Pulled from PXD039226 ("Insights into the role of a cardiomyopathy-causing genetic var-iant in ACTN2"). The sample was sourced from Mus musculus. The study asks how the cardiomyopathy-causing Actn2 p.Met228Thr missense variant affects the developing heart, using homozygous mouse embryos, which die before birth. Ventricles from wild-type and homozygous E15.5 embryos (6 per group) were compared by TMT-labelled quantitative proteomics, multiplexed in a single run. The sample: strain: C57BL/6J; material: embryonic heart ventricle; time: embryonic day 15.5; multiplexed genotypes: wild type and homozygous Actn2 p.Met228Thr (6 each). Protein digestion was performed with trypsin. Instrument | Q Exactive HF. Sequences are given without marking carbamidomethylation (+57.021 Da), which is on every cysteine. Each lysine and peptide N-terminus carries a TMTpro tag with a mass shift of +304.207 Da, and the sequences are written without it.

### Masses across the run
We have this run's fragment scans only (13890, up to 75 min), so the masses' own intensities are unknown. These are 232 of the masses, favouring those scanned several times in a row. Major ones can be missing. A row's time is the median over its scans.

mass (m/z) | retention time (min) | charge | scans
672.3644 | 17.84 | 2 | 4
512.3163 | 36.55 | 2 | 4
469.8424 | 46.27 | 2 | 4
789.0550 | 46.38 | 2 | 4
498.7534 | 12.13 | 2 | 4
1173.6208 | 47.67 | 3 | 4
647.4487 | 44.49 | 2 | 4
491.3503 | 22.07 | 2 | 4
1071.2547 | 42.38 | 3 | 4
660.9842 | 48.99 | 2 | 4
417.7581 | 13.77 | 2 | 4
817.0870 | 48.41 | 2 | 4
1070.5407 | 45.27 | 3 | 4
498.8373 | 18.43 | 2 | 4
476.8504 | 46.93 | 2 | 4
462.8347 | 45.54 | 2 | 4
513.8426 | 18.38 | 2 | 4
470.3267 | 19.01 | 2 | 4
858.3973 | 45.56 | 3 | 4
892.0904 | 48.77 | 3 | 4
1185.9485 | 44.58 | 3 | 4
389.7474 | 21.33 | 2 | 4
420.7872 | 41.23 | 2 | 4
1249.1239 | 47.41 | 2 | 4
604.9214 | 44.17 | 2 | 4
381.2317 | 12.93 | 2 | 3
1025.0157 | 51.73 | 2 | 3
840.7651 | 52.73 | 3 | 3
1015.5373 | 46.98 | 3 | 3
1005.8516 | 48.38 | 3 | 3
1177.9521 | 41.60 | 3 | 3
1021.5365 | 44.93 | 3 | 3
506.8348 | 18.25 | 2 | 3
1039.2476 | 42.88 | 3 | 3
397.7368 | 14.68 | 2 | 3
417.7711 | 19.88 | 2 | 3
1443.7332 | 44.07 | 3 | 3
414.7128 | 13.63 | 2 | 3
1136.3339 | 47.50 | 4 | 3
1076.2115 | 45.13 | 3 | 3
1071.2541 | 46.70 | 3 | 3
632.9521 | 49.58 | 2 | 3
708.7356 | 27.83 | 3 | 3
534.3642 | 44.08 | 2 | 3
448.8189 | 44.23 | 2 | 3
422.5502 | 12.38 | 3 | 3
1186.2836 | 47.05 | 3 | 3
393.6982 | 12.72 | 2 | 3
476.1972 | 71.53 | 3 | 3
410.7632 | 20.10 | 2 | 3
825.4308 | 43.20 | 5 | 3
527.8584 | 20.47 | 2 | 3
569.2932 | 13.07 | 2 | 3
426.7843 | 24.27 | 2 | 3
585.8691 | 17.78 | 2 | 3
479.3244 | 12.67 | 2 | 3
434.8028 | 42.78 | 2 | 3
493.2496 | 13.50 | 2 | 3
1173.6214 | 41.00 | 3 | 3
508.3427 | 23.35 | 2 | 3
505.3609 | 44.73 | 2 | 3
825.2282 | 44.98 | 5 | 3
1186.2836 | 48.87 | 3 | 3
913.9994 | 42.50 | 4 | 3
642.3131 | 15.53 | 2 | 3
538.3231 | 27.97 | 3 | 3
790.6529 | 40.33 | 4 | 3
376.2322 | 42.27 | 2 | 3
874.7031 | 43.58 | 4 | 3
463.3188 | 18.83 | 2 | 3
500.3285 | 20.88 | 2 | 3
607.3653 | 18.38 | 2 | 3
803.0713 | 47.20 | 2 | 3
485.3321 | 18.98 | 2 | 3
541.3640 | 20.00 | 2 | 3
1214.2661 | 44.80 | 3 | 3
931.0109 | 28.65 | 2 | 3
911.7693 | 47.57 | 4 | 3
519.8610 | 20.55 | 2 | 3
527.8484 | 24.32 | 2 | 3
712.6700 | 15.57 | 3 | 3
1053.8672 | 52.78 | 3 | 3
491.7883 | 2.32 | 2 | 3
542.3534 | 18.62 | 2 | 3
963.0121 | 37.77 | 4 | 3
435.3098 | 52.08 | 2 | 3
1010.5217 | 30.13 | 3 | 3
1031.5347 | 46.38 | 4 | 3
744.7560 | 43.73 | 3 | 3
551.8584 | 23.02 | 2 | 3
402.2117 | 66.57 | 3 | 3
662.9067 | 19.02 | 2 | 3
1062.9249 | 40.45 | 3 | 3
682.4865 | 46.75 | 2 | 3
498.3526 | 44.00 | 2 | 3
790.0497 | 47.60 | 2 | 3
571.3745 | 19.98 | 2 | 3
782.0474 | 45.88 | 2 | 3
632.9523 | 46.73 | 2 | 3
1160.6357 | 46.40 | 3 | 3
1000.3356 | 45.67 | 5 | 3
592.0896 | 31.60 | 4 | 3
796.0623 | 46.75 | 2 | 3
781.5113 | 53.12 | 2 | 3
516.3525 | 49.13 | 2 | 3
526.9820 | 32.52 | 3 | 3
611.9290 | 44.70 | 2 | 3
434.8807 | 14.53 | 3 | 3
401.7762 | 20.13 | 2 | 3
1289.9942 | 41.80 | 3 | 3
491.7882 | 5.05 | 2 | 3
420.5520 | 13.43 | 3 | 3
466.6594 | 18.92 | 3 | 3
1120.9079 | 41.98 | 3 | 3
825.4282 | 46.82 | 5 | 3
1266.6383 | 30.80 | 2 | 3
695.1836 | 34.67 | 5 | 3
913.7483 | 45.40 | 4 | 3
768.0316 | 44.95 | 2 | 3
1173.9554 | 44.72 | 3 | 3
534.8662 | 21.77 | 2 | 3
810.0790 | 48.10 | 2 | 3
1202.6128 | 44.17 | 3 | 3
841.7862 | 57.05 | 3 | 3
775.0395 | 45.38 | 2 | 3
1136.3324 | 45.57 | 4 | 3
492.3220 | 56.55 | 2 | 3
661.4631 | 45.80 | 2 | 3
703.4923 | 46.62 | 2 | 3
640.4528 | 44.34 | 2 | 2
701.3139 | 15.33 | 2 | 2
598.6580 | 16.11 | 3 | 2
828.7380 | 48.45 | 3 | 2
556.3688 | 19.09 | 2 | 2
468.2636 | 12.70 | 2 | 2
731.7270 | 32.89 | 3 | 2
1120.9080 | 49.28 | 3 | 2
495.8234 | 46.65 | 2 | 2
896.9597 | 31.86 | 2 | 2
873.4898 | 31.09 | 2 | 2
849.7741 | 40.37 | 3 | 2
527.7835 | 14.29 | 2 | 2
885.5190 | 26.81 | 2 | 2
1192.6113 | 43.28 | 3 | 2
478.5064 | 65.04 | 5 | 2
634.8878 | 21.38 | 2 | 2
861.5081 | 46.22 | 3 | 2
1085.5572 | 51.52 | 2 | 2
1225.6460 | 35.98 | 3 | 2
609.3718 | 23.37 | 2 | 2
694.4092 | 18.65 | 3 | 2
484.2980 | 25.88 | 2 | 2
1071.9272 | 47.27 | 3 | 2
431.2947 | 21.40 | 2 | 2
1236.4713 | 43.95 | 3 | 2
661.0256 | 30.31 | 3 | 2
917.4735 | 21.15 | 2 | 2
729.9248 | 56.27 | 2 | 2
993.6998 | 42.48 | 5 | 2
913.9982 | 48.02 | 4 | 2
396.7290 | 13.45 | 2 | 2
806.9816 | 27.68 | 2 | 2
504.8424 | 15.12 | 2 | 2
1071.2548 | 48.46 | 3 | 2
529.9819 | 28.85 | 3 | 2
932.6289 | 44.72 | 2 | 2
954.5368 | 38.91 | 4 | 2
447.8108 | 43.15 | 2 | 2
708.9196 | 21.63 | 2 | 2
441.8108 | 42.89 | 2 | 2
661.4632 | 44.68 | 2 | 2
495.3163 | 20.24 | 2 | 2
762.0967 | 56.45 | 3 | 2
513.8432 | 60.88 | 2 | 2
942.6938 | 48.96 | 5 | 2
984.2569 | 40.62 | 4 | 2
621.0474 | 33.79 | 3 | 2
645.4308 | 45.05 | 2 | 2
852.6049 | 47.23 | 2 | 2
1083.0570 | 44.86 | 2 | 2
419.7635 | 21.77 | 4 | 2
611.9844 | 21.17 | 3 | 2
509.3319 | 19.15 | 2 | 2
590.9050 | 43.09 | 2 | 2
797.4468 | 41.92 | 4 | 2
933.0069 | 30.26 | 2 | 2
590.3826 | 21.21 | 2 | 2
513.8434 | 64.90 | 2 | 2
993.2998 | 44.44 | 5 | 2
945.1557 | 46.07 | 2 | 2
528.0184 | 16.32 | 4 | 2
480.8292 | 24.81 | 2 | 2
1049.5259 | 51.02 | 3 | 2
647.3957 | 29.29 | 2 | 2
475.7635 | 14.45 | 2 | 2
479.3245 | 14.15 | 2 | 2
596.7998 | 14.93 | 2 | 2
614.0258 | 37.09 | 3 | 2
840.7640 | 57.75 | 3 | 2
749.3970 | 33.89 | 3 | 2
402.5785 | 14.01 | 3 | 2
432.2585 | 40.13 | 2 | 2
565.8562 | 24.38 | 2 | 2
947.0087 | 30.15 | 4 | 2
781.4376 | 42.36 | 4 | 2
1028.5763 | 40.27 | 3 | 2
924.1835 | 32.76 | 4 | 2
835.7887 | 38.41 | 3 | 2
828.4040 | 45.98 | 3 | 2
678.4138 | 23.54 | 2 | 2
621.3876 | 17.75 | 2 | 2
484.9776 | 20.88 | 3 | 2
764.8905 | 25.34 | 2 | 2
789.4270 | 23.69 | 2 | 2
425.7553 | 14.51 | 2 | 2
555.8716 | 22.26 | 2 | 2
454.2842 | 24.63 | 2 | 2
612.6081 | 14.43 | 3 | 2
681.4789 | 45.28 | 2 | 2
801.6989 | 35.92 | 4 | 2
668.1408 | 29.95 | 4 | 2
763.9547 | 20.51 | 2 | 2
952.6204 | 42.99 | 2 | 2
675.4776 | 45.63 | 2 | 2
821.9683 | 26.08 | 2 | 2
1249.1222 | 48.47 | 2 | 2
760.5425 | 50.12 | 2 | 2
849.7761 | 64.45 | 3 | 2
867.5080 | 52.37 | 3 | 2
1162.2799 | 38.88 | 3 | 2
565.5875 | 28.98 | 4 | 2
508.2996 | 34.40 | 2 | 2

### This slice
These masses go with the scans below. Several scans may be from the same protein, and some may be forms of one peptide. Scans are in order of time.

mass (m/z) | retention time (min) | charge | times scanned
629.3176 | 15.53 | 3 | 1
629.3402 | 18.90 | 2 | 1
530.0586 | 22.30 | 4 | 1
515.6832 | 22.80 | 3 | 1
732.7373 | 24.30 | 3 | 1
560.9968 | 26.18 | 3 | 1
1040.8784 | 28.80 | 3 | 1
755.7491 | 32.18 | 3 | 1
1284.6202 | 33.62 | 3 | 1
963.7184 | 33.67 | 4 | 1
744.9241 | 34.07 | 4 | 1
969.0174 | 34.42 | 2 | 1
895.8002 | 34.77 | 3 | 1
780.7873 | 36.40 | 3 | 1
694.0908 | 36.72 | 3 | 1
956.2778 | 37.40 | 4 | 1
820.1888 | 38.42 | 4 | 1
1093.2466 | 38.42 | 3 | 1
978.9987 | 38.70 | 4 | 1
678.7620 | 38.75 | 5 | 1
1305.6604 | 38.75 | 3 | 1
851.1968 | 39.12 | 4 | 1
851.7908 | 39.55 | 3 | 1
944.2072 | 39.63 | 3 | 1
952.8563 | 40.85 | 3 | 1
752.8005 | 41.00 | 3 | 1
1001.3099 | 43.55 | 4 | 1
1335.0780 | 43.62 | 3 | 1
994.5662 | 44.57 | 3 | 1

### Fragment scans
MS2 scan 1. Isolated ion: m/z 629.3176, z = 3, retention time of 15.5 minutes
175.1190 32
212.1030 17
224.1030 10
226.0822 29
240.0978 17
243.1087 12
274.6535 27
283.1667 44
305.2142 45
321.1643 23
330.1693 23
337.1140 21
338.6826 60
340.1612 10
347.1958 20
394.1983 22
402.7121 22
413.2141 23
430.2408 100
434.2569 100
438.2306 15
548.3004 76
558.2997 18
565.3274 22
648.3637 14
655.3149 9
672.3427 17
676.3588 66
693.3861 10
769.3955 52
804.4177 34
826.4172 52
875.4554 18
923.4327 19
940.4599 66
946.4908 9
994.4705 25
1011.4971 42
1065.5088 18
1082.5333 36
Assignment: ENQQAANGPNQPSAR - 99%
Protein: Y-box-binding protein 3 (Ybx3, Q9JKB3)
Peak assignments:
ion	m/z
y1	175.12
y4	430.24
y5	558.30
y6	672.34
y7	769.40
y8	826.42
y9	940.46
y10	1011.50
y11	1082.53
b1	434.26
b2	548.30
b3	676.36
b4	804.42
b5	875.46
b6	946.49
y4-NH3	413.21
y6-NH3	655.31
y9-NH3	923.43
y10-NH3	994.47
y11-NH3	1065.51
a3	648.36
internal PN	212.10
internal NQ	243.11
internal PNQ	340.16
tag ion	305.21

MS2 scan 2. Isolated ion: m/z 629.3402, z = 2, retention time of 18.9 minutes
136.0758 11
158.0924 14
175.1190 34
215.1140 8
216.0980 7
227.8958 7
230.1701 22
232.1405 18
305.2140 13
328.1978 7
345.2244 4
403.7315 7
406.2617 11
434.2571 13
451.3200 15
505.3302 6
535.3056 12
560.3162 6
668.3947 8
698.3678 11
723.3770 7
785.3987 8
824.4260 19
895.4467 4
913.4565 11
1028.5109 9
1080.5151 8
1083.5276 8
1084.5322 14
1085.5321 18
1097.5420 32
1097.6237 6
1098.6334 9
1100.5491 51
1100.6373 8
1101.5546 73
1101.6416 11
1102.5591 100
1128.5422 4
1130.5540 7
Assignment: ETYSQLGR - 99%
Protein: Myosin regulatory light chain 2, atrial isoform (Myl7, Q9QVP4)
Peak assignments:
ion	m/z
y1	175.12
y2	232.14
y3	345.22
y5	560.32
y6	723.38
y7	824.43
b1	434.26
b2	535.31
b3	698.37
b4	785.40
b5	913.46
y1-NH3	158.09
y2-NH3	215.11
y3-NH3	328.20
b5-H2O	895.45
a1	406.26
imm Y	136.08
tag ion	305.21

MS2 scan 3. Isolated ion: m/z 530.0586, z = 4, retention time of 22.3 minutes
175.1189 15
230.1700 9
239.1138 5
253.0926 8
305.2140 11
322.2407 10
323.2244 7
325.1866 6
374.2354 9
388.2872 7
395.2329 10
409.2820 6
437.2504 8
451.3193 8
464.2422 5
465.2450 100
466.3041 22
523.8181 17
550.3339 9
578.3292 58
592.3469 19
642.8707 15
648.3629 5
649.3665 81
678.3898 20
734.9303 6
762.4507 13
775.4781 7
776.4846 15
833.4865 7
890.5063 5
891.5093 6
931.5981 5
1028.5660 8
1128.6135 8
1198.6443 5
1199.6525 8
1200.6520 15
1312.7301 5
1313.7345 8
Assignment: CLALATHDNPLKR - 99%
Protein: Sarcoplasmic/endoplasmic reticulum calcium ATPase 2 (Atp2a2, O55143)
Peak assignments:
ion	m/z
y1	175.12
y4++	409.28
y5	931.60
y5++	466.30
y6++	523.82
y7++	592.35
y7+++	395.23
y8++	642.87
y9++	678.39
y10++	734.93
b1	465.25
b2	578.33
b3	649.37
b4	762.45
b5	833.49
a1	437.25
a2	550.33
internal TH	239.11
internal HD	253.09
internal NPL	325.19
tag ion	305.21

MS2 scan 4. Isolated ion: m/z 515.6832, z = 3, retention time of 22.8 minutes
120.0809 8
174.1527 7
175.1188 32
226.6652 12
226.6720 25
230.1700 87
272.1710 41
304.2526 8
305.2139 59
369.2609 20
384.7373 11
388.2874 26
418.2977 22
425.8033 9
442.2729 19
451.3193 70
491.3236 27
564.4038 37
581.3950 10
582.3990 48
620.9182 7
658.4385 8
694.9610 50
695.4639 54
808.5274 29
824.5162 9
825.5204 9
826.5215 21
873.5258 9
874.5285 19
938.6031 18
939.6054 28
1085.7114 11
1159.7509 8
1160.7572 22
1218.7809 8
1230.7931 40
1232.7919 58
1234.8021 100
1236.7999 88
Assignment: HLLTVLLK - 40%
Protein: E3 ubiquitin-protein ligase UBR4 (Ubr4, A2AN08), if the peptide is right
Peak assignments:
ion	m/z
y1	451.32
y2	564.40
b1	442.27
b6++	491.32
tag ion	305.21

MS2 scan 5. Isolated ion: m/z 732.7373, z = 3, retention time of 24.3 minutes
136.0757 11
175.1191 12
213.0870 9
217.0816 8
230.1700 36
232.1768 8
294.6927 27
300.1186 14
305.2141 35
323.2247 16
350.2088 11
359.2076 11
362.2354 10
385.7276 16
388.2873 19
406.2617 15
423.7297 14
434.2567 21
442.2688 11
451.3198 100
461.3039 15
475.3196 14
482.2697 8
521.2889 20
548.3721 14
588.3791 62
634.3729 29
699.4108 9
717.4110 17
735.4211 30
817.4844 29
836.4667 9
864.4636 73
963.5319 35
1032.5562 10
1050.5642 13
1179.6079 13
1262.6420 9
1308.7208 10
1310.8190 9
Assignment: ESLTEVSETVTQHK - 99%
Protein: Reticulon-4 (Rtn4, Q99P72)
Peak assignments:
ion	m/z
y1	451.32
y2	588.38
y2++	294.69
y4	817.48
b1	434.26
b2	521.29
b3	634.37
b4	735.42
b5	864.46
b6	963.53
b7	1050.56
b8	1179.61
y3-NH3	699.41
y3-NH3++	350.21
b4-H2O	717.41
b7-H2O	1032.56
b9-H2O	1262.64
a1	406.26
a5	836.47
internal SE	217.08
tag ion	305.21

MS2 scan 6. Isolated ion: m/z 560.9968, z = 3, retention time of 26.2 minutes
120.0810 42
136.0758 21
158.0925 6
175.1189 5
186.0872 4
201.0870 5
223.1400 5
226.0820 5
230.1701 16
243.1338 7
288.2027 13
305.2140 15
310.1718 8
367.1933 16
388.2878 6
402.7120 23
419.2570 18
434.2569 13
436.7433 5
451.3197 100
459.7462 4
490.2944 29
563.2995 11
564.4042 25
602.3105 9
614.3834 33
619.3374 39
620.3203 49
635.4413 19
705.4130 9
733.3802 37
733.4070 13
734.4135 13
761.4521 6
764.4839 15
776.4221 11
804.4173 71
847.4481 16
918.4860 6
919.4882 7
Assignment: NAENAIEALK - 99%
Protein: Sarcoplasmic/endoplasmic reticulum calcium ATPase 2 (Atp2a2, O55143) (or a close relative)
Peak assignments:
ion	m/z
y1	451.32
y2	564.40
y3	635.44
y4	764.48
b1	419.26
b2	490.29
b3	619.34
b4	733.38
b5	804.42
b3-NH3	602.31
a5	776.42
internal NA-CO	158.09
internal NA	186.09
internal AE	201.09
internal IE	243.13
tag ion	305.21

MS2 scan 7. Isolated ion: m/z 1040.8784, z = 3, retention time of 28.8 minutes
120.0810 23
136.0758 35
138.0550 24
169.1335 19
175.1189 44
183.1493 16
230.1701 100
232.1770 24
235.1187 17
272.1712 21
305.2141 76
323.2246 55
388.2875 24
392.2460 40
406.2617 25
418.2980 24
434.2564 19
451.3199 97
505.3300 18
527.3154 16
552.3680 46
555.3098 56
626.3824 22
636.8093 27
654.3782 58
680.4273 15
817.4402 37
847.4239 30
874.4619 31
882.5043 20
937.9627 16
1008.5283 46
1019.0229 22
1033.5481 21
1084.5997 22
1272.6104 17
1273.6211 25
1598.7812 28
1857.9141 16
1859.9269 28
Assignment: SYVYGPIPHTFDRDWVAMQTK at M+1 - 99%
Protein: Cytochrome c oxidase subunit 4 isoform 1, mitochondrial (Cox4i1, P19783)
Peak assignments:
ion	m/z
y1	451.32
y2	552.37
y3	680.43
y5	882.50
b1	392.25
b2	555.31
b3	654.38
b4	817.44
b5	874.46
b7	1084.60
a2	527.32
a3	626.38
imm F	120.08
imm Y	136.08
tag ion	305.21

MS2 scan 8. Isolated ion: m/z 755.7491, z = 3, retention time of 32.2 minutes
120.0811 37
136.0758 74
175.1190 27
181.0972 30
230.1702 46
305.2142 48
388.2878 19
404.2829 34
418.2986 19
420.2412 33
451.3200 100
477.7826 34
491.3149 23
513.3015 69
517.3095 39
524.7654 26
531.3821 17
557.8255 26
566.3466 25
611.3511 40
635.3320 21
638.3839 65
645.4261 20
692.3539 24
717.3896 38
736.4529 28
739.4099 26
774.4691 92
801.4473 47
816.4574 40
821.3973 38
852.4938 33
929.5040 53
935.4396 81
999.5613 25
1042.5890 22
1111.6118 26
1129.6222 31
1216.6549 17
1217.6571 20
Assignment: VSFYQLSHFLQCK - 99%
Protein: Sarcoplasmic/endoplasmic reticulum calcium ATPase 2 (Atp2a2, O55143)
Peak assignments:
ion	m/z
y1	451.32
y2	611.35
y3	739.41
y4	852.49
y5	999.56
b1	404.28
b2	491.31
b3	638.38
b4	801.45
b5	929.50
b6	1042.59
b7	1129.62
b7-H2O	1111.61
imm F	120.08
imm Y	136.08
tag ion	305.21

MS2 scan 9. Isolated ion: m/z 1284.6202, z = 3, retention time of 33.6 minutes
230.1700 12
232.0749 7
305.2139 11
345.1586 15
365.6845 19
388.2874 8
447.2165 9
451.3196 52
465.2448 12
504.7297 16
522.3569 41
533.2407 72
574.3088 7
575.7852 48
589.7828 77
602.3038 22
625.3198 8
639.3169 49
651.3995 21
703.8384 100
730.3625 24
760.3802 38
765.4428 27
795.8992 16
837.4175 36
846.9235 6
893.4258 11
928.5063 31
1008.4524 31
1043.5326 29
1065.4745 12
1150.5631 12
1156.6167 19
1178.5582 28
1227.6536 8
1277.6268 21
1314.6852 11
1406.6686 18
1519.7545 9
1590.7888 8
Assignment: CHQYDGLVELATICALCNDSALDYNEAK - 99%
Protein: Sarcoplasmic/endoplasmic reticulum calcium ATPase 2 (Atp2a2, O55143)
Peak assignments:
ion	m/z
y1	451.32
y2	522.36
y3	651.40
y4	765.44
y5	928.51
y6	1043.53
y7	1156.62
y8	1227.65
y9	1314.69
b1	465.24
b2	602.30
b3	730.36
b3++	365.68
b4	893.43
b4++	447.22
b5	1008.45
b5++	504.73
b6	1065.47
b6++	533.24
b7	1178.56
b7++	589.78
b8	1277.63
b8++	639.32
b9	1406.67
b9++	703.84
b10	1519.75
b10++	760.38
b11	1590.79
b11++	795.90
b12-H2O++	837.42
a2	574.31
a7	1150.56
internal CA	232.07
internal ICA	345.16
tag ion	305.21

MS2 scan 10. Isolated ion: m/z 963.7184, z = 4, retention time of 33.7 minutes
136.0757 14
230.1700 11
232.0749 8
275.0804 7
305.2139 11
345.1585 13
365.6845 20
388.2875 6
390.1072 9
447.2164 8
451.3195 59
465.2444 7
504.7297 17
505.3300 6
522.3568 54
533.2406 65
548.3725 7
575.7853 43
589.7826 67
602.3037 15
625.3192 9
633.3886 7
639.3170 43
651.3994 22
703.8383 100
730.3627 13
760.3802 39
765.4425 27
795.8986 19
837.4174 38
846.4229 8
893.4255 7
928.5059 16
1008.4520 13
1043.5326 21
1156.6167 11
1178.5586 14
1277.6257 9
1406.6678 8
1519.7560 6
Same neutral mass as scan 9, in a different charge state and at about the same time. Recurring here: scan 9's b11++, y1, y2, y3, y4, y5, y6 and y7.
Assignment: CHQYDGLVELATICALCNDSALDYNEAK - 99%
Protein: Sarcoplasmic/endoplasmic reticulum calcium ATPase 2 (Atp2a2, O55143)
Peak assignments:
ion	m/z
y1	451.32
y2	522.36
y3	651.40
y4	765.44
y5	928.51
y6	1043.53
y7	1156.62
b1	465.24
b2	602.30
b3	730.36
b3++	365.68
b4	893.43
b4++	447.22
b5	1008.45
b5++	504.73
b6++	533.24
b7	1178.56
b7++	589.78
b8	1277.63
b8++	639.32
b9	1406.67
b9++	703.84
b10	1519.76
b10++	760.38
b11++	795.90
b12++	846.42
y2-NH3	505.33
y3-H2O	633.39
b12-H2O++	837.42
internal CA	232.07
internal CN	275.08
internal ICA	345.16
internal CND	390.11
imm Y	136.08
tag ion	305.21

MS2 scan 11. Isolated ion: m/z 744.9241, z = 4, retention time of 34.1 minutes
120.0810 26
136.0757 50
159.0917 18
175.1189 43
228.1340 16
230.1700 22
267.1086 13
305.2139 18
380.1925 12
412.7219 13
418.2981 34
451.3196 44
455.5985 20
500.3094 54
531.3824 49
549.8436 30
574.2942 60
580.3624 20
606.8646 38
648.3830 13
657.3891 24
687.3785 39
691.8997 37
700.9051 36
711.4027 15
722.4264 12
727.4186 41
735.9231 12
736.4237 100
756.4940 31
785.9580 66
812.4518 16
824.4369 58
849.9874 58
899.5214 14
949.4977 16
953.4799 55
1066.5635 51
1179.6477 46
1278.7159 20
Assignment: KFDVNTSAVQVLIEHIGNLDR - 99%
Protein: Clathrin heavy chain 1 (Cltc, Q68FD5)
Peak assignments:
ion	m/z
y1	175.12
y5	574.29
y6	687.38
y7	824.44
y7++	412.72
y8	953.48
y9	1066.56
y10	1179.65
y11	1278.72
b3++	500.31
b4++	549.84
b5++	606.86
b6++	657.39
b7++	700.91
b8++	736.42
b9++	785.96
b10++	849.99
b11++	899.52
b6-H2O++	648.38
b7-H2O++	691.90
b8-H2O++	727.42
internal VQ	228.13
internal EH	267.11
internal IEH	380.19
imm F	120.08
tag ion	305.21

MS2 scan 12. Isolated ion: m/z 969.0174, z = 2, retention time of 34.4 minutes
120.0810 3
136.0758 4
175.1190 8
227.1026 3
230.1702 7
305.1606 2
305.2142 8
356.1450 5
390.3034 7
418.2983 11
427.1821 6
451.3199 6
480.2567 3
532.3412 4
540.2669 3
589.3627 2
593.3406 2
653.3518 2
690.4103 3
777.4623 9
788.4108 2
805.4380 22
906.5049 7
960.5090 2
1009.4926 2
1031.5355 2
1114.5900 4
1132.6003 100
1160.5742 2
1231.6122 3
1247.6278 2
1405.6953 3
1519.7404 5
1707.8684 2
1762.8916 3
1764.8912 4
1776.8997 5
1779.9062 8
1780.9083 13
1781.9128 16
Assignment: LNGTDPEEAILSAFR - 99%
Protein: Myosin regulatory light chain 2, atrial isoform (Myl7, Q9QVP4)
Peak assignments:
ion	m/z
y1	175.12
y4	480.26
y5	593.34
y7	777.46
y8	906.50
y10	1132.60
y11	1247.63
y13	1405.70
y14	1519.74
b1	418.30
b2	532.34
b3	589.36
b4	690.41
b5	805.44
b7	1031.54
b8	1160.57
b9	1231.61
y2-NH3	305.16
y10-H2O	1114.59
b5-NH3	788.41
a1	390.30
parent-NH3++	960.51
internal PE	227.10
internal PEE	356.15
internal PEEA	427.18
internal PEEAI	540.27
internal PEEAIL	653.35
imm F	120.08
tag ion	305.21

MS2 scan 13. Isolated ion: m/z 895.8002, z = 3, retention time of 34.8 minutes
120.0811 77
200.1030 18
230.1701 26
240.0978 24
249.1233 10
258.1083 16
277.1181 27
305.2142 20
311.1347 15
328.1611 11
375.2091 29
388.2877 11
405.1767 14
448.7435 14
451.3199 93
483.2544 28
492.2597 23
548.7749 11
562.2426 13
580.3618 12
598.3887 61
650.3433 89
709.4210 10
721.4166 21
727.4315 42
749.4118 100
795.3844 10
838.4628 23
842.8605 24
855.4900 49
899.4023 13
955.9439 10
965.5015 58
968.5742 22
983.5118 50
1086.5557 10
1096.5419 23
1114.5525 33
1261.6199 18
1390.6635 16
Assignment: GSSNVFSMFEQAQIQEFK - 99%
Protein: Myosin regulatory light chain 2, atrial isoform (Myl7, Q9QVP4)
Peak assignments:
ion	m/z
y1	451.32
y2	598.39
y3	727.43
y4	855.49
y5	968.57
b4	650.34
b5	749.41
b7	983.51
b8	1114.55
b9	1261.62
b10	1390.66
y3-H2O	709.42
y4-NH3	838.46
b7-H2O	965.50
b8-H2O	1096.54
a5	721.42
a8	1086.56
internal QA	200.10
internal EQ-H2O	240.10
internal FE-CO	249.12
internal EQ	258.11
internal FE	277.12
internal QAQ	328.16
internal FEQ	405.18
imm F	120.08
tag ion	305.21

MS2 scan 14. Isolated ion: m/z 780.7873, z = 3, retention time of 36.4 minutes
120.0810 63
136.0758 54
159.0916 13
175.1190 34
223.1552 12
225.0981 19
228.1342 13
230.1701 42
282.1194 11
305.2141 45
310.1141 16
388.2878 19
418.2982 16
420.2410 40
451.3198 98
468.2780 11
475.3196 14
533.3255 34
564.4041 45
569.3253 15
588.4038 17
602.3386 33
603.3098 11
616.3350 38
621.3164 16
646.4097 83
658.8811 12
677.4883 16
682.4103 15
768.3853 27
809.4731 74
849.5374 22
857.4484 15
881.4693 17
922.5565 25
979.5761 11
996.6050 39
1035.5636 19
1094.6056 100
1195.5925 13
Assignment: DILYIGDHIFGDILK - 99%
Protein: Cytosolic purine 5'-nucleotidase (Nt5c2, Q3V1L4)
Peak assignments:
ion	m/z
y1	451.32
y2	564.40
y3	677.49
y5	849.54
y6	996.61
b1	420.24
b2	533.33
b3	646.41
b4	809.47
b5	922.56
b6	979.58
b7	1094.61
b8++	616.34
internal GDH	310.11
imm F	120.08
imm Y	136.08
tag ion	305.21

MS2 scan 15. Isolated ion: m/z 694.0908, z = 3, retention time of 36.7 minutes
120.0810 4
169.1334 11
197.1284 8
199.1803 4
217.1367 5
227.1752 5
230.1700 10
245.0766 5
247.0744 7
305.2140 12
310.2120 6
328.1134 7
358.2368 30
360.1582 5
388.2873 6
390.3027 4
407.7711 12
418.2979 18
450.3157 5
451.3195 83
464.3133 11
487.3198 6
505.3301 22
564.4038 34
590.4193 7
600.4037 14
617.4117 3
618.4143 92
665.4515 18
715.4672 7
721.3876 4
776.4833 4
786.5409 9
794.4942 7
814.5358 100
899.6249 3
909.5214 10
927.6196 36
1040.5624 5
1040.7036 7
Assignment: ISLPVILMDETLK - 99%
Protein: Sarcoplasmic/endoplasmic reticulum calcium ATPase 2 (Atp2a2, O55143)
Peak assignments:
ion	m/z
y1	451.32
y2	564.40
y3	665.45
y4	794.49
y5	909.52
y6	1040.56
b1	418.30
b2	505.33
b3	618.41
b4	715.47
b5	814.54
b6	927.62
b7	1040.70
y4-H2O	776.48
b2-H2O	487.32
b3-H2O	600.40
a1	390.30
a3	590.42
a5	786.54
a6	899.62
internal PV-CO	169.13
internal PV	197.13
internal IL-CO	199.18
internal IL	227.18
internal DE	245.08
internal MD	247.07
internal LPV	310.21
internal LMD	360.16
tag ion	305.21

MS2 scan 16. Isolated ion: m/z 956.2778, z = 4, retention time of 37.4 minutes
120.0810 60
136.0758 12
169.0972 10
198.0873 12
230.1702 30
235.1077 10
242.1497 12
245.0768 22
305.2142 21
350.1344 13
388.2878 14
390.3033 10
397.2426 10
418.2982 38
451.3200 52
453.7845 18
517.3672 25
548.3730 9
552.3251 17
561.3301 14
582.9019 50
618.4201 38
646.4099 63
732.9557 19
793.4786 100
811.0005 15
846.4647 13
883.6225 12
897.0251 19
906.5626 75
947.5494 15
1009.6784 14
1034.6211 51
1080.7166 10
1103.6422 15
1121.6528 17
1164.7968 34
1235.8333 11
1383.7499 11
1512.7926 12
Assignment: IVEFLQSFDEITAMTGDGVNDAPALKK - 99%
Protein: Sarcoplasmic/endoplasmic reticulum calcium ATPase 2 (Atp2a2, O55143)
Peak assignments:
ion	m/z
y1	451.32
y2	883.62
y5	1164.80
y5++	582.90
y6	1235.83
y6++	618.42
y8++	732.96
y10++	811.00
y12++	897.03
y13++	947.55
b1	418.30
b2	517.37
b3	646.41
b4	793.48
b5	906.56
b6	1034.62
b7	1121.65
b9	1383.75
b10	1512.79
b7-H2O	1103.64
a1	390.30
internal AP	169.10
internal SF	235.11
internal LQ	242.15
internal DE	245.08
internal SFD	350.13
imm F	120.08
tag ion	305.21

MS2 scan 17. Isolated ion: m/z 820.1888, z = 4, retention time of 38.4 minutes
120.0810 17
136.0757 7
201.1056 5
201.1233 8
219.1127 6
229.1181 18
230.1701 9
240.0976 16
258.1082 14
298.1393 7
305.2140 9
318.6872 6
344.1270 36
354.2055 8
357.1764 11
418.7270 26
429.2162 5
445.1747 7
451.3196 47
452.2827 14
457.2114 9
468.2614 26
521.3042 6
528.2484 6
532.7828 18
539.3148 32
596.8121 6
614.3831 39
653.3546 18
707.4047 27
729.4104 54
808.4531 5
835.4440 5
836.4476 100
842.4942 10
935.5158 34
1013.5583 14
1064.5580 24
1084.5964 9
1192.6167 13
Assignment: FSPAEVEQLFALTPMDLAGNIDYK - 99%
Protein: Myosin regulatory light chain 2, atrial isoform (Myl7, Q9QVP4)
Peak assignments:
ion	m/z
y1	451.32
y2	614.38
y3	729.41
y4	842.49
y6	1013.56
y7	1084.60
b1	452.28
b2	539.31
b4	707.40
b5	836.45
b6	935.52
b7	1064.56
b8	1192.62
b2-H2O	521.30
a5	808.45
internal EV-CO	201.12
internal FA	219.11
internal EV	229.12
internal EQ-H2O	240.10
internal EQ	258.11
internal PAE	298.14
internal PMD	344.13
internal VEQ	357.18
internal TPMD	445.17
internal PMDL	457.21
internal PMDLA	528.25
imm F	120.08
imm Y	136.08
tag ion	305.21

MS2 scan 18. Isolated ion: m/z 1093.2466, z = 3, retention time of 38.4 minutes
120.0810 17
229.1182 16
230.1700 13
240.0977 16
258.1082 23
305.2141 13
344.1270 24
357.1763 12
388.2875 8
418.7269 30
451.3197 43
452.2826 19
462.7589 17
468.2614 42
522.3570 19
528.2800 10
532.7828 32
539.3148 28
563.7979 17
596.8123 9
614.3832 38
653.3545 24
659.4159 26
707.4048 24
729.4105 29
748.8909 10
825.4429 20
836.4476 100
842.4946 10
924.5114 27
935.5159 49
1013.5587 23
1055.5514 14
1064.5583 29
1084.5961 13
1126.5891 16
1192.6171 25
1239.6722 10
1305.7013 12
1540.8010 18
The same neutral mass as scan 17, at another charge and at about the same time. Shared peaks include that scan's b7, b8, y1, y2, y3, y4, y6 and y7.
Assignment: FSPAEVEQLFALTPMDLAGNIDYK - 99%
Protein: Myosin regulatory light chain 2, atrial isoform (Myl7, Q9QVP4)
Peak assignments:
ion	m/z
y1	451.32
y2	614.38
y3	729.41
y4	842.49
y6	1013.56
y7	1084.60
y11	1540.80
b1	452.28
b2	539.31
b4	707.40
b5	836.45
b6	935.52
b7	1064.56
b8	1192.62
b9	1305.70
internal EV	229.12
internal EQ-H2O	240.10
internal EQ	258.11
internal PMD	344.13
internal VEQ	357.18
imm F	120.08
tag ion	305.21

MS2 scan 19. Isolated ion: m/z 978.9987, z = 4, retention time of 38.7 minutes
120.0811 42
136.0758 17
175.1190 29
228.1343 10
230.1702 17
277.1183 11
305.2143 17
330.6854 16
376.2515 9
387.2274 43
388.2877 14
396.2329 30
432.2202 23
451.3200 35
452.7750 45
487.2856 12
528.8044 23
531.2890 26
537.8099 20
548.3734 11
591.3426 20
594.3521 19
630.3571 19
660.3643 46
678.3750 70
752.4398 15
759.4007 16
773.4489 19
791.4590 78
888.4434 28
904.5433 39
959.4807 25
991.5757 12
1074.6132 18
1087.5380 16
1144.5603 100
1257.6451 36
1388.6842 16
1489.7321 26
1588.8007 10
Assignment: ASGASILSTLANLEGEETFEVTMLGQAEEVVQER - 99%
Protein: T-complex protein 1 subunit alpha (Tcp1, P11983)
Peak assignments:
ion	m/z
y1	175.12
y3	432.22
y4	531.29
y5	630.36
y6	759.40
y7	888.44
y8	959.48
y9	1087.54
y10	1144.56
y11	1257.65
y12	1388.68
y13	1489.73
y14	1588.80
b1	376.25
b4	591.34
b5	678.38
b6	791.46
b7	904.54
b8	991.58
b5-H2O	660.36
b6-H2O	773.45
b9-H2O	1074.61
internal NL	228.13
internal FE	277.12
imm F	120.08
tag ion	305.21

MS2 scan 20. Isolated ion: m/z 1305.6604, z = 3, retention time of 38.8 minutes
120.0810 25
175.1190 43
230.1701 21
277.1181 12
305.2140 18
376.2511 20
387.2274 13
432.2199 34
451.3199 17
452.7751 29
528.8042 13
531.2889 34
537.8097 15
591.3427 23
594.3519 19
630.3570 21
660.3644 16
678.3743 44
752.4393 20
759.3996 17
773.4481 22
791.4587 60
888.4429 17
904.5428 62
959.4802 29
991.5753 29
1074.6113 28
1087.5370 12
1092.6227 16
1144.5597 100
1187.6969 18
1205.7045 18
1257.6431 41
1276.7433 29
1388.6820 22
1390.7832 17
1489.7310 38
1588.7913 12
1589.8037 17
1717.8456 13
Assignment: ASGASILSTLANLEGEETFEATM[Oxidation]LGQAEEVIQER - 90%
Protein: a variant or close relative of T-complex protein 1 subunit alpha (Tcp1, P11983)
Peak assignments:
ion	m/z
y1	175.12
y3	432.22
b1	376.25
b4	591.34
b5	678.37
b6	791.46
b7	904.54
b8	991.58
b9	1092.62
b10	1205.70
b11	1276.74
b12	1390.78
y32-H2O++	1717.85
b5-H2O	660.36
b6-H2O	773.45
b9-H2O	1074.61
b10-H2O	1187.70
internal FE	277.12
imm F	120.08
tag ion	305.21

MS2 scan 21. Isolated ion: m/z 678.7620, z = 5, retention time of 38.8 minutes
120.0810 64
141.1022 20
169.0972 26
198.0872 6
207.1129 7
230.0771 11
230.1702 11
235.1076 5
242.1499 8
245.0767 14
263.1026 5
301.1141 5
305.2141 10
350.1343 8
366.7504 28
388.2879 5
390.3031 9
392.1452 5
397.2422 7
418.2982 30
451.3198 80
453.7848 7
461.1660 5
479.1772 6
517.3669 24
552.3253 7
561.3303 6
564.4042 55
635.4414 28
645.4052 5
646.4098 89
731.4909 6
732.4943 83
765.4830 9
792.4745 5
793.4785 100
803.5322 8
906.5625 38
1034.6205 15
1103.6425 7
Relative to scan 16, the neutral mass is about 432.31 Da lighter. Shared peaks include that scan's b1, b2, b3, b4, b5, b6 and y1. Shifted by that mass, divided by the ion's charge: scan 16's y5 to 732.49 (y4 here), y5++ to 366.75 (y4++ here), y6 to 803.53 (y5 here).
Assignment: IVEFLQSFDEITAMTGDGVNDAPALK - 90%
Protein: Sarcoplasmic/endoplasmic reticulum calcium ATPase 2 (Atp2a2, O55143)
Peak assignments:
ion	m/z
y1	451.32
y2	564.40
y3	635.44
y4	732.49
y4++	366.75
y5	803.53
b1	418.30
b2	517.37
b3	646.41
b4	793.48
b5	906.56
b6	1034.62
b7-H2O	1103.64
a1	390.30
a4	765.48
internal AP-CO	141.10
internal AP	169.10
internal SF-CO	207.11
internal ND	230.08
internal SF	235.11
internal LQ	242.15
internal DE	245.08
internal FD	263.10
internal NDA	301.11
internal SFD	350.13
internal FDE	392.15
internal SFDE	479.18
imm F	120.08
tag ion	305.21

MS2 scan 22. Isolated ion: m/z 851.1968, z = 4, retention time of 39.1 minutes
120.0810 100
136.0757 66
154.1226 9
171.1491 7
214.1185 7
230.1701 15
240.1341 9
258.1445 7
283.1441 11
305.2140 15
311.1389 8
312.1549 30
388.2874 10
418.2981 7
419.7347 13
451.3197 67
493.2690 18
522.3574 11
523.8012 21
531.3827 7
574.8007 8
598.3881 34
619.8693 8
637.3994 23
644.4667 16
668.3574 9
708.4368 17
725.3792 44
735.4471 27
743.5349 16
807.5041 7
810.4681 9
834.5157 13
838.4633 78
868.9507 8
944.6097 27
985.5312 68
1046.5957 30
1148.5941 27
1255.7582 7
Assignment: SFEGLFYFLGSIVNFSQDPDVHFK - 90%
Protein: Clathrin heavy chain 1 (Cltc, Q68FD5)
Peak assignments:
ion	m/z
y1	451.32
y2	598.39
y3	735.45
y4	834.52
y6	1046.60
y6++	523.80
y12++	868.95
b3	668.36
b4	725.38
b5	838.46
b6	985.53
b7	1148.59
a5	810.47
internal VN	214.12
internal LGS-H2O	240.13
internal LGS	258.14
internal FY-CO	283.14
internal FY	311.14
internal PDV	312.15
imm F	120.08
imm Y	136.08
tag ion	305.21
Likely interfering peptide: LLIVSNPVDILTYVAWK (3+, m/z 851.52): b2 531.38, y2 637.40, b3 644.47, y3 708.44, b4 743.53, y4 807.50, b6 944.61, b9 1255.76

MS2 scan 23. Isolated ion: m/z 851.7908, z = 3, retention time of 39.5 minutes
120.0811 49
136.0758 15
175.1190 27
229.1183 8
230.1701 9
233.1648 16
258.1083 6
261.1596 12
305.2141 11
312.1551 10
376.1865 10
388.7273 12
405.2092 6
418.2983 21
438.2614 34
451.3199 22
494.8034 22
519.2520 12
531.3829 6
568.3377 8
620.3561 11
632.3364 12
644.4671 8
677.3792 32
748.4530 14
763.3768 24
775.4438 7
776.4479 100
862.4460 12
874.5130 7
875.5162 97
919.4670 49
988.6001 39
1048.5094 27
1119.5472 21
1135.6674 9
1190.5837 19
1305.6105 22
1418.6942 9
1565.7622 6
Assignment: ISDGVVLFIDAAEGVMLNTER - 99%
Protein: 116 kDa U5 small nuclear ribonucleoprotein component (Eftud2, O08810)
Peak assignments:
ion	m/z
y1	175.12
y3	405.21
y4	519.25
y5	632.34
y6	763.38
y7	862.45
y8	919.47
y9	1048.51
y10	1119.55
y11	1190.58
y12	1305.61
y13	1418.69
y14	1565.76
b1	418.30
b3	620.36
b4	677.38
b5	776.45
b6	875.52
b7	988.60
b8	1135.67
a5	748.45
internal ID	229.12
internal LF-CO	233.16
internal DAA	258.11
internal LF	261.16
internal FID	376.19
imm F	120.08
tag ion	305.21

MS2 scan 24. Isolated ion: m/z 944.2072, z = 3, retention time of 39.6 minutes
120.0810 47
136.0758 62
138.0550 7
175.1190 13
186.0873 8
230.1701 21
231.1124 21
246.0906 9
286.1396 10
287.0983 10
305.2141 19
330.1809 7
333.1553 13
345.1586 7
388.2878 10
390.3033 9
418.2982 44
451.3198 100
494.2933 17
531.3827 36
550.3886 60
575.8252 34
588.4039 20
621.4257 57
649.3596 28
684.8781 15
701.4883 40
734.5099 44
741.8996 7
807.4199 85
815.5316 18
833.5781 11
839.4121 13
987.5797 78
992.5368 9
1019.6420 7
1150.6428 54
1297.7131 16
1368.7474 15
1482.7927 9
Assignment: IIGINGDYFANMVVDAVLAVK - 99%
Protein: T-complex protein 1 subunit alpha (Tcp1, P11983)
Peak assignments:
ion	m/z
y1	451.32
y2	550.39
y3	621.43
y4	734.51
y5	833.58
y7	1019.64
b1	418.30
b2	531.38
b3	588.40
b4	701.49
b5	815.53
b7	987.58
b8	1150.64
b9	1297.71
b10	1368.75
b11	1482.79
a1	390.30
internal AN	186.09
internal NM	246.09
internal VDA	286.14
internal NGD	287.10
internal FAN	333.16
internal NMV	345.16
imm F	120.08
imm Y	136.08
tag ion	305.21

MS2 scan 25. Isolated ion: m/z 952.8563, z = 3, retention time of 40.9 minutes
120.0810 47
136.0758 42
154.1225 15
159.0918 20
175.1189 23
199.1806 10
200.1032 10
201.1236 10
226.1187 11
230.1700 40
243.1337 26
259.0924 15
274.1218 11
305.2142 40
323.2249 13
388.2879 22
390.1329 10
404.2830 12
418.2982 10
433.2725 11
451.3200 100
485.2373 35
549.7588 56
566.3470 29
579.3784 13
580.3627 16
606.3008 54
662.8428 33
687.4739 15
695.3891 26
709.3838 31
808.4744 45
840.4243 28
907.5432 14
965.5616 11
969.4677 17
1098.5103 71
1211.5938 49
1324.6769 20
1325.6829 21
Assignment: QFEMEELILELAAQVLEDK - 99%
Protein: Calsequestrin-1 (Casq1, O09165)
Peak assignments:
ion	m/z
y1	451.32
y2	566.35
y3	695.39
y4	808.47
y5	907.54
b1	433.27
b3	709.38
b4	840.42
b5	969.47
b6	1098.51
b7	1211.59
b8	1324.68
internal AQ	200.10
internal EL	243.13
internal EE	259.09
internal EME	390.13
imm F	120.08
tag ion	305.21
b8 M+1	1325.68

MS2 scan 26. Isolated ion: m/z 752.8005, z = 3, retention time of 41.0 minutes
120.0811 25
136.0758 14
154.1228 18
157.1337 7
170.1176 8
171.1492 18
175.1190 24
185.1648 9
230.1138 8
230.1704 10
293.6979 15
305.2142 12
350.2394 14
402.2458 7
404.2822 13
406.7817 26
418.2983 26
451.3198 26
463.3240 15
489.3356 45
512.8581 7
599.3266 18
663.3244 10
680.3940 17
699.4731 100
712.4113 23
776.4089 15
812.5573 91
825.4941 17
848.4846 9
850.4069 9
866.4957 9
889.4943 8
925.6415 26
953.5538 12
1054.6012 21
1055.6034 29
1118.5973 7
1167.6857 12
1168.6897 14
Assignment: not identified

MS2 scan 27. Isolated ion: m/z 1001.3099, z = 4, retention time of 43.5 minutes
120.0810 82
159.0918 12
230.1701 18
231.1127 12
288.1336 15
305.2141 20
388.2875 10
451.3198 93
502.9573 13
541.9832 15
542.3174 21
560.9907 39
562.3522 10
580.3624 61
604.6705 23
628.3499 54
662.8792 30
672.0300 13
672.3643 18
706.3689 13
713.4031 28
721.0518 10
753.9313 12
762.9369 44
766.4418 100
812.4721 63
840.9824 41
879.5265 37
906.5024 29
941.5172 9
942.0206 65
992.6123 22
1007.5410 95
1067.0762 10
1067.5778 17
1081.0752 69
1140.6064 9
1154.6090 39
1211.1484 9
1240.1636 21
Assignment: GTNEWKTVVGMAMFFIGFTALVLIWEK at M+1 - 99%
Protein: Cytochrome c oxidase subunit 4 isoform 1, mitochondrial (Cox4i1, P19783)
Peak assignments:
ion	m/z
y1	451.32
y2	580.36
y3	766.44
y4	879.53
y5	992.61
b4	706.37
b6++	662.88
b7++	713.40
b8++	762.94
b9++	812.47
b10++	840.98
b11++	906.50
b12++	942.02
b13++	1007.54
b14++	1081.08
b15++	1154.61
b16++	1211.15
y2-H2O	562.35
b8-H2O++	753.93
imm F	120.08
imm W	159.09
tag ion	305.21

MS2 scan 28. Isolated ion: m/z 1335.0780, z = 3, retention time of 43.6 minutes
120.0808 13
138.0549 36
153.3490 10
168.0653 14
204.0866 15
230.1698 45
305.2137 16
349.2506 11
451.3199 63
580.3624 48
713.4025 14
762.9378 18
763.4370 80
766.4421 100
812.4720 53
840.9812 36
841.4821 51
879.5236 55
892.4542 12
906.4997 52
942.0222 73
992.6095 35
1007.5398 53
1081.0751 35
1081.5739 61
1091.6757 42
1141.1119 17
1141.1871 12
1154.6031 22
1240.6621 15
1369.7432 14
Assignment: GTNEWKTVVGMAMFFIGFTALVLIWEK at M+2 - 99%
Protein: Cytochrome c oxidase subunit 4 isoform 1, mitochondrial (Cox4i1, P19783)
Peak assignments:
ion	m/z
y1	451.32
y2	580.36
y3	766.44
y4	879.52
y5	992.61
y6	1091.68
b5	892.45
b7++	713.40
b8++	762.94
b9++	812.47
b10++	840.98
b11++	906.50
b12++	942.02
b13++	1007.54
b14++	1081.08
b15++	1154.60
imm F	120.08
tag ion	305.21
b8++ M+1	763.44
b10++ M+1	841.48
b14++ M+1	1081.57

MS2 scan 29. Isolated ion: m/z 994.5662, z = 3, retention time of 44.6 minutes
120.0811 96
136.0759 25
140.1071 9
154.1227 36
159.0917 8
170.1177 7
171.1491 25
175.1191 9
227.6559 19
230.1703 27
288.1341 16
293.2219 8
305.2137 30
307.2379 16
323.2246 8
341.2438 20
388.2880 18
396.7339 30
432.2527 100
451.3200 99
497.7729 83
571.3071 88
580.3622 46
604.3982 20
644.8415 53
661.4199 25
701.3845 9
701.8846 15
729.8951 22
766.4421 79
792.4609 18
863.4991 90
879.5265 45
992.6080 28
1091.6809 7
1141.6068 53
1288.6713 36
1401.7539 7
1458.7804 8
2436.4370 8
Assignment: TVVGMAMFFIGFTALVLIWEK - 99%
Protein: Cytochrome c oxidase subunit 4 isoform 1, mitochondrial (Cox4i1, P19783)
Peak assignments:
ion	m/z
y1	451.32
y2	580.36
y3	766.44
y4	879.53
y5	992.61
y6	1091.68
b3	604.40
b4	661.42
b5	792.46
b6	863.50
b8	1141.61
b9	1288.67
b10	1401.75
b11	1458.78
imm F	120.08
imm W	159.09
tag ion	305.21

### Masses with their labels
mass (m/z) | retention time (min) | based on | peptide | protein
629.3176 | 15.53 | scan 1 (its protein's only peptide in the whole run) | ENQQAANGPNQPSAR | Ybx3 (rests on one peptide)
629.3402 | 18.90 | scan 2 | ETYSQLGR | Myl7
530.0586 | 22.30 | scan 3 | CLALATHDNPLKR | Atp2a2
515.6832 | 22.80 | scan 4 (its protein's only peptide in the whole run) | HLLTVLLK (only a guess) | Ubr4, if the peptide is right (rests on one peptide)
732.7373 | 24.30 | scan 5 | ESLTEVSETVTQHK | Rtn4
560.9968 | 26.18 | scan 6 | NAENAIEALK | Atp2a2 (or a close relative)
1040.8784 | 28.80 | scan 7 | SYVYGPIPHTFDRDWVAMQTK at M+1 | Cox4i1
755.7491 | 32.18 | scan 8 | VSFYQLSHFLQCK | Atp2a2
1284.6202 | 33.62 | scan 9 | CHQYDGLVELATICALCNDSALDYNEAK | Atp2a2
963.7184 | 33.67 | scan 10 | CHQYDGLVELATICALCNDSALDYNEAK | Atp2a2
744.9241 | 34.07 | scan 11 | KFDVNTSAVQVLIEHIGNLDR | Cltc
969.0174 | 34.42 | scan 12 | LNGTDPEEAILSAFR | Myl7
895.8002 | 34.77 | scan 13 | GSSNVFSMFEQAQIQEFK | Myl7
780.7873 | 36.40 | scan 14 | DILYIGDHIFGDILK | Nt5c2
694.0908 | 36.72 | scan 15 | ISLPVILMDETLK | Atp2a2
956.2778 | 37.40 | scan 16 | IVEFLQSFDEITAMTGDGVNDAPALKK | Atp2a2
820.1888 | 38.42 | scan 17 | FSPAEVEQLFALTPMDLAGNIDYK | Myl7
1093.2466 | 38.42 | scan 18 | FSPAEVEQLFALTPMDLAGNIDYK | Myl7
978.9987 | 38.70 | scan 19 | ASGASILSTLANLEGEETFEVTMLGQAEEVVQER | Tcp1
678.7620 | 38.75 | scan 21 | IVEFLQSFDEITAMTGDGVNDAPALK | Atp2a2
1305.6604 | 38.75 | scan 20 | ASGASILSTLANLEGEETFEATM[Oxidation]LGQAEEVIQER | a variant or close relative of Tcp1
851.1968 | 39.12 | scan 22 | SFEGLFYFLGSIVNFSQDPDVHFK | Cltc
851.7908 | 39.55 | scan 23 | ISDGVVLFIDAAEGVMLNTER | Eftud2
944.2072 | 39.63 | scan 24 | IIGINGDYFANMVVDAVLAVK | Tcp1
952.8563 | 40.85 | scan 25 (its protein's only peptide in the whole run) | QFEMEELILELAAQVLEDK | Casq1 (rests on one peptide)
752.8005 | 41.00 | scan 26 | unknown | -
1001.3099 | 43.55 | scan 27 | GTNEWKTVVGMAMFFIGFTALVLIWEK at M+1 | Cox4i1
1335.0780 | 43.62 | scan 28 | GTNEWKTVVGMAMFFIGFTALVLIWEK at M+2 | Cox4i1
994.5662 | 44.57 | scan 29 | TVVGMAMFFIGFTALVLIWEK | Cox4i1

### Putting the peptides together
- Scans 2, 12, 13, 17 and 18: 4 peptides of Myosin regulatory light chain 2, atrial isoform (Myl7, Q9QVP4). These scans cover residues 21-38, 59-66, 98-112 and 138-161 of its 175 residues.
- Scans 3, 6, 8, 9, 10, 15, 16 and 21: 7 peptides of Sarcoplasmic/endoplasmic reticulum calcium ATPase 2 (Atp2a2, O55143). These scans cover residues 111-120, 404-431, 560-572, 686-712, 864-876 and 972-984 of its 1044 residues. 1 of the peptides could also come from a close relative.
- Scans 7, 27, 28 and 29: 3 peptides of Cytochrome c oxidase subunit 4 isoform 1, mitochondrial (Cox4i1, P19783). These scans cover residues 96-143 of its 169 residues.
- Scans 11 and 22: 2 peptides of Clathrin heavy chain 1 (Cltc, Q68FD5). These scans cover residues 707-730 and 1074-1094 of its 1675 residues.
- Scans 19, 20 and 24: 3 peptides of T-complex protein 1 subunit alpha (Tcp1, P11983) or of its close relatives.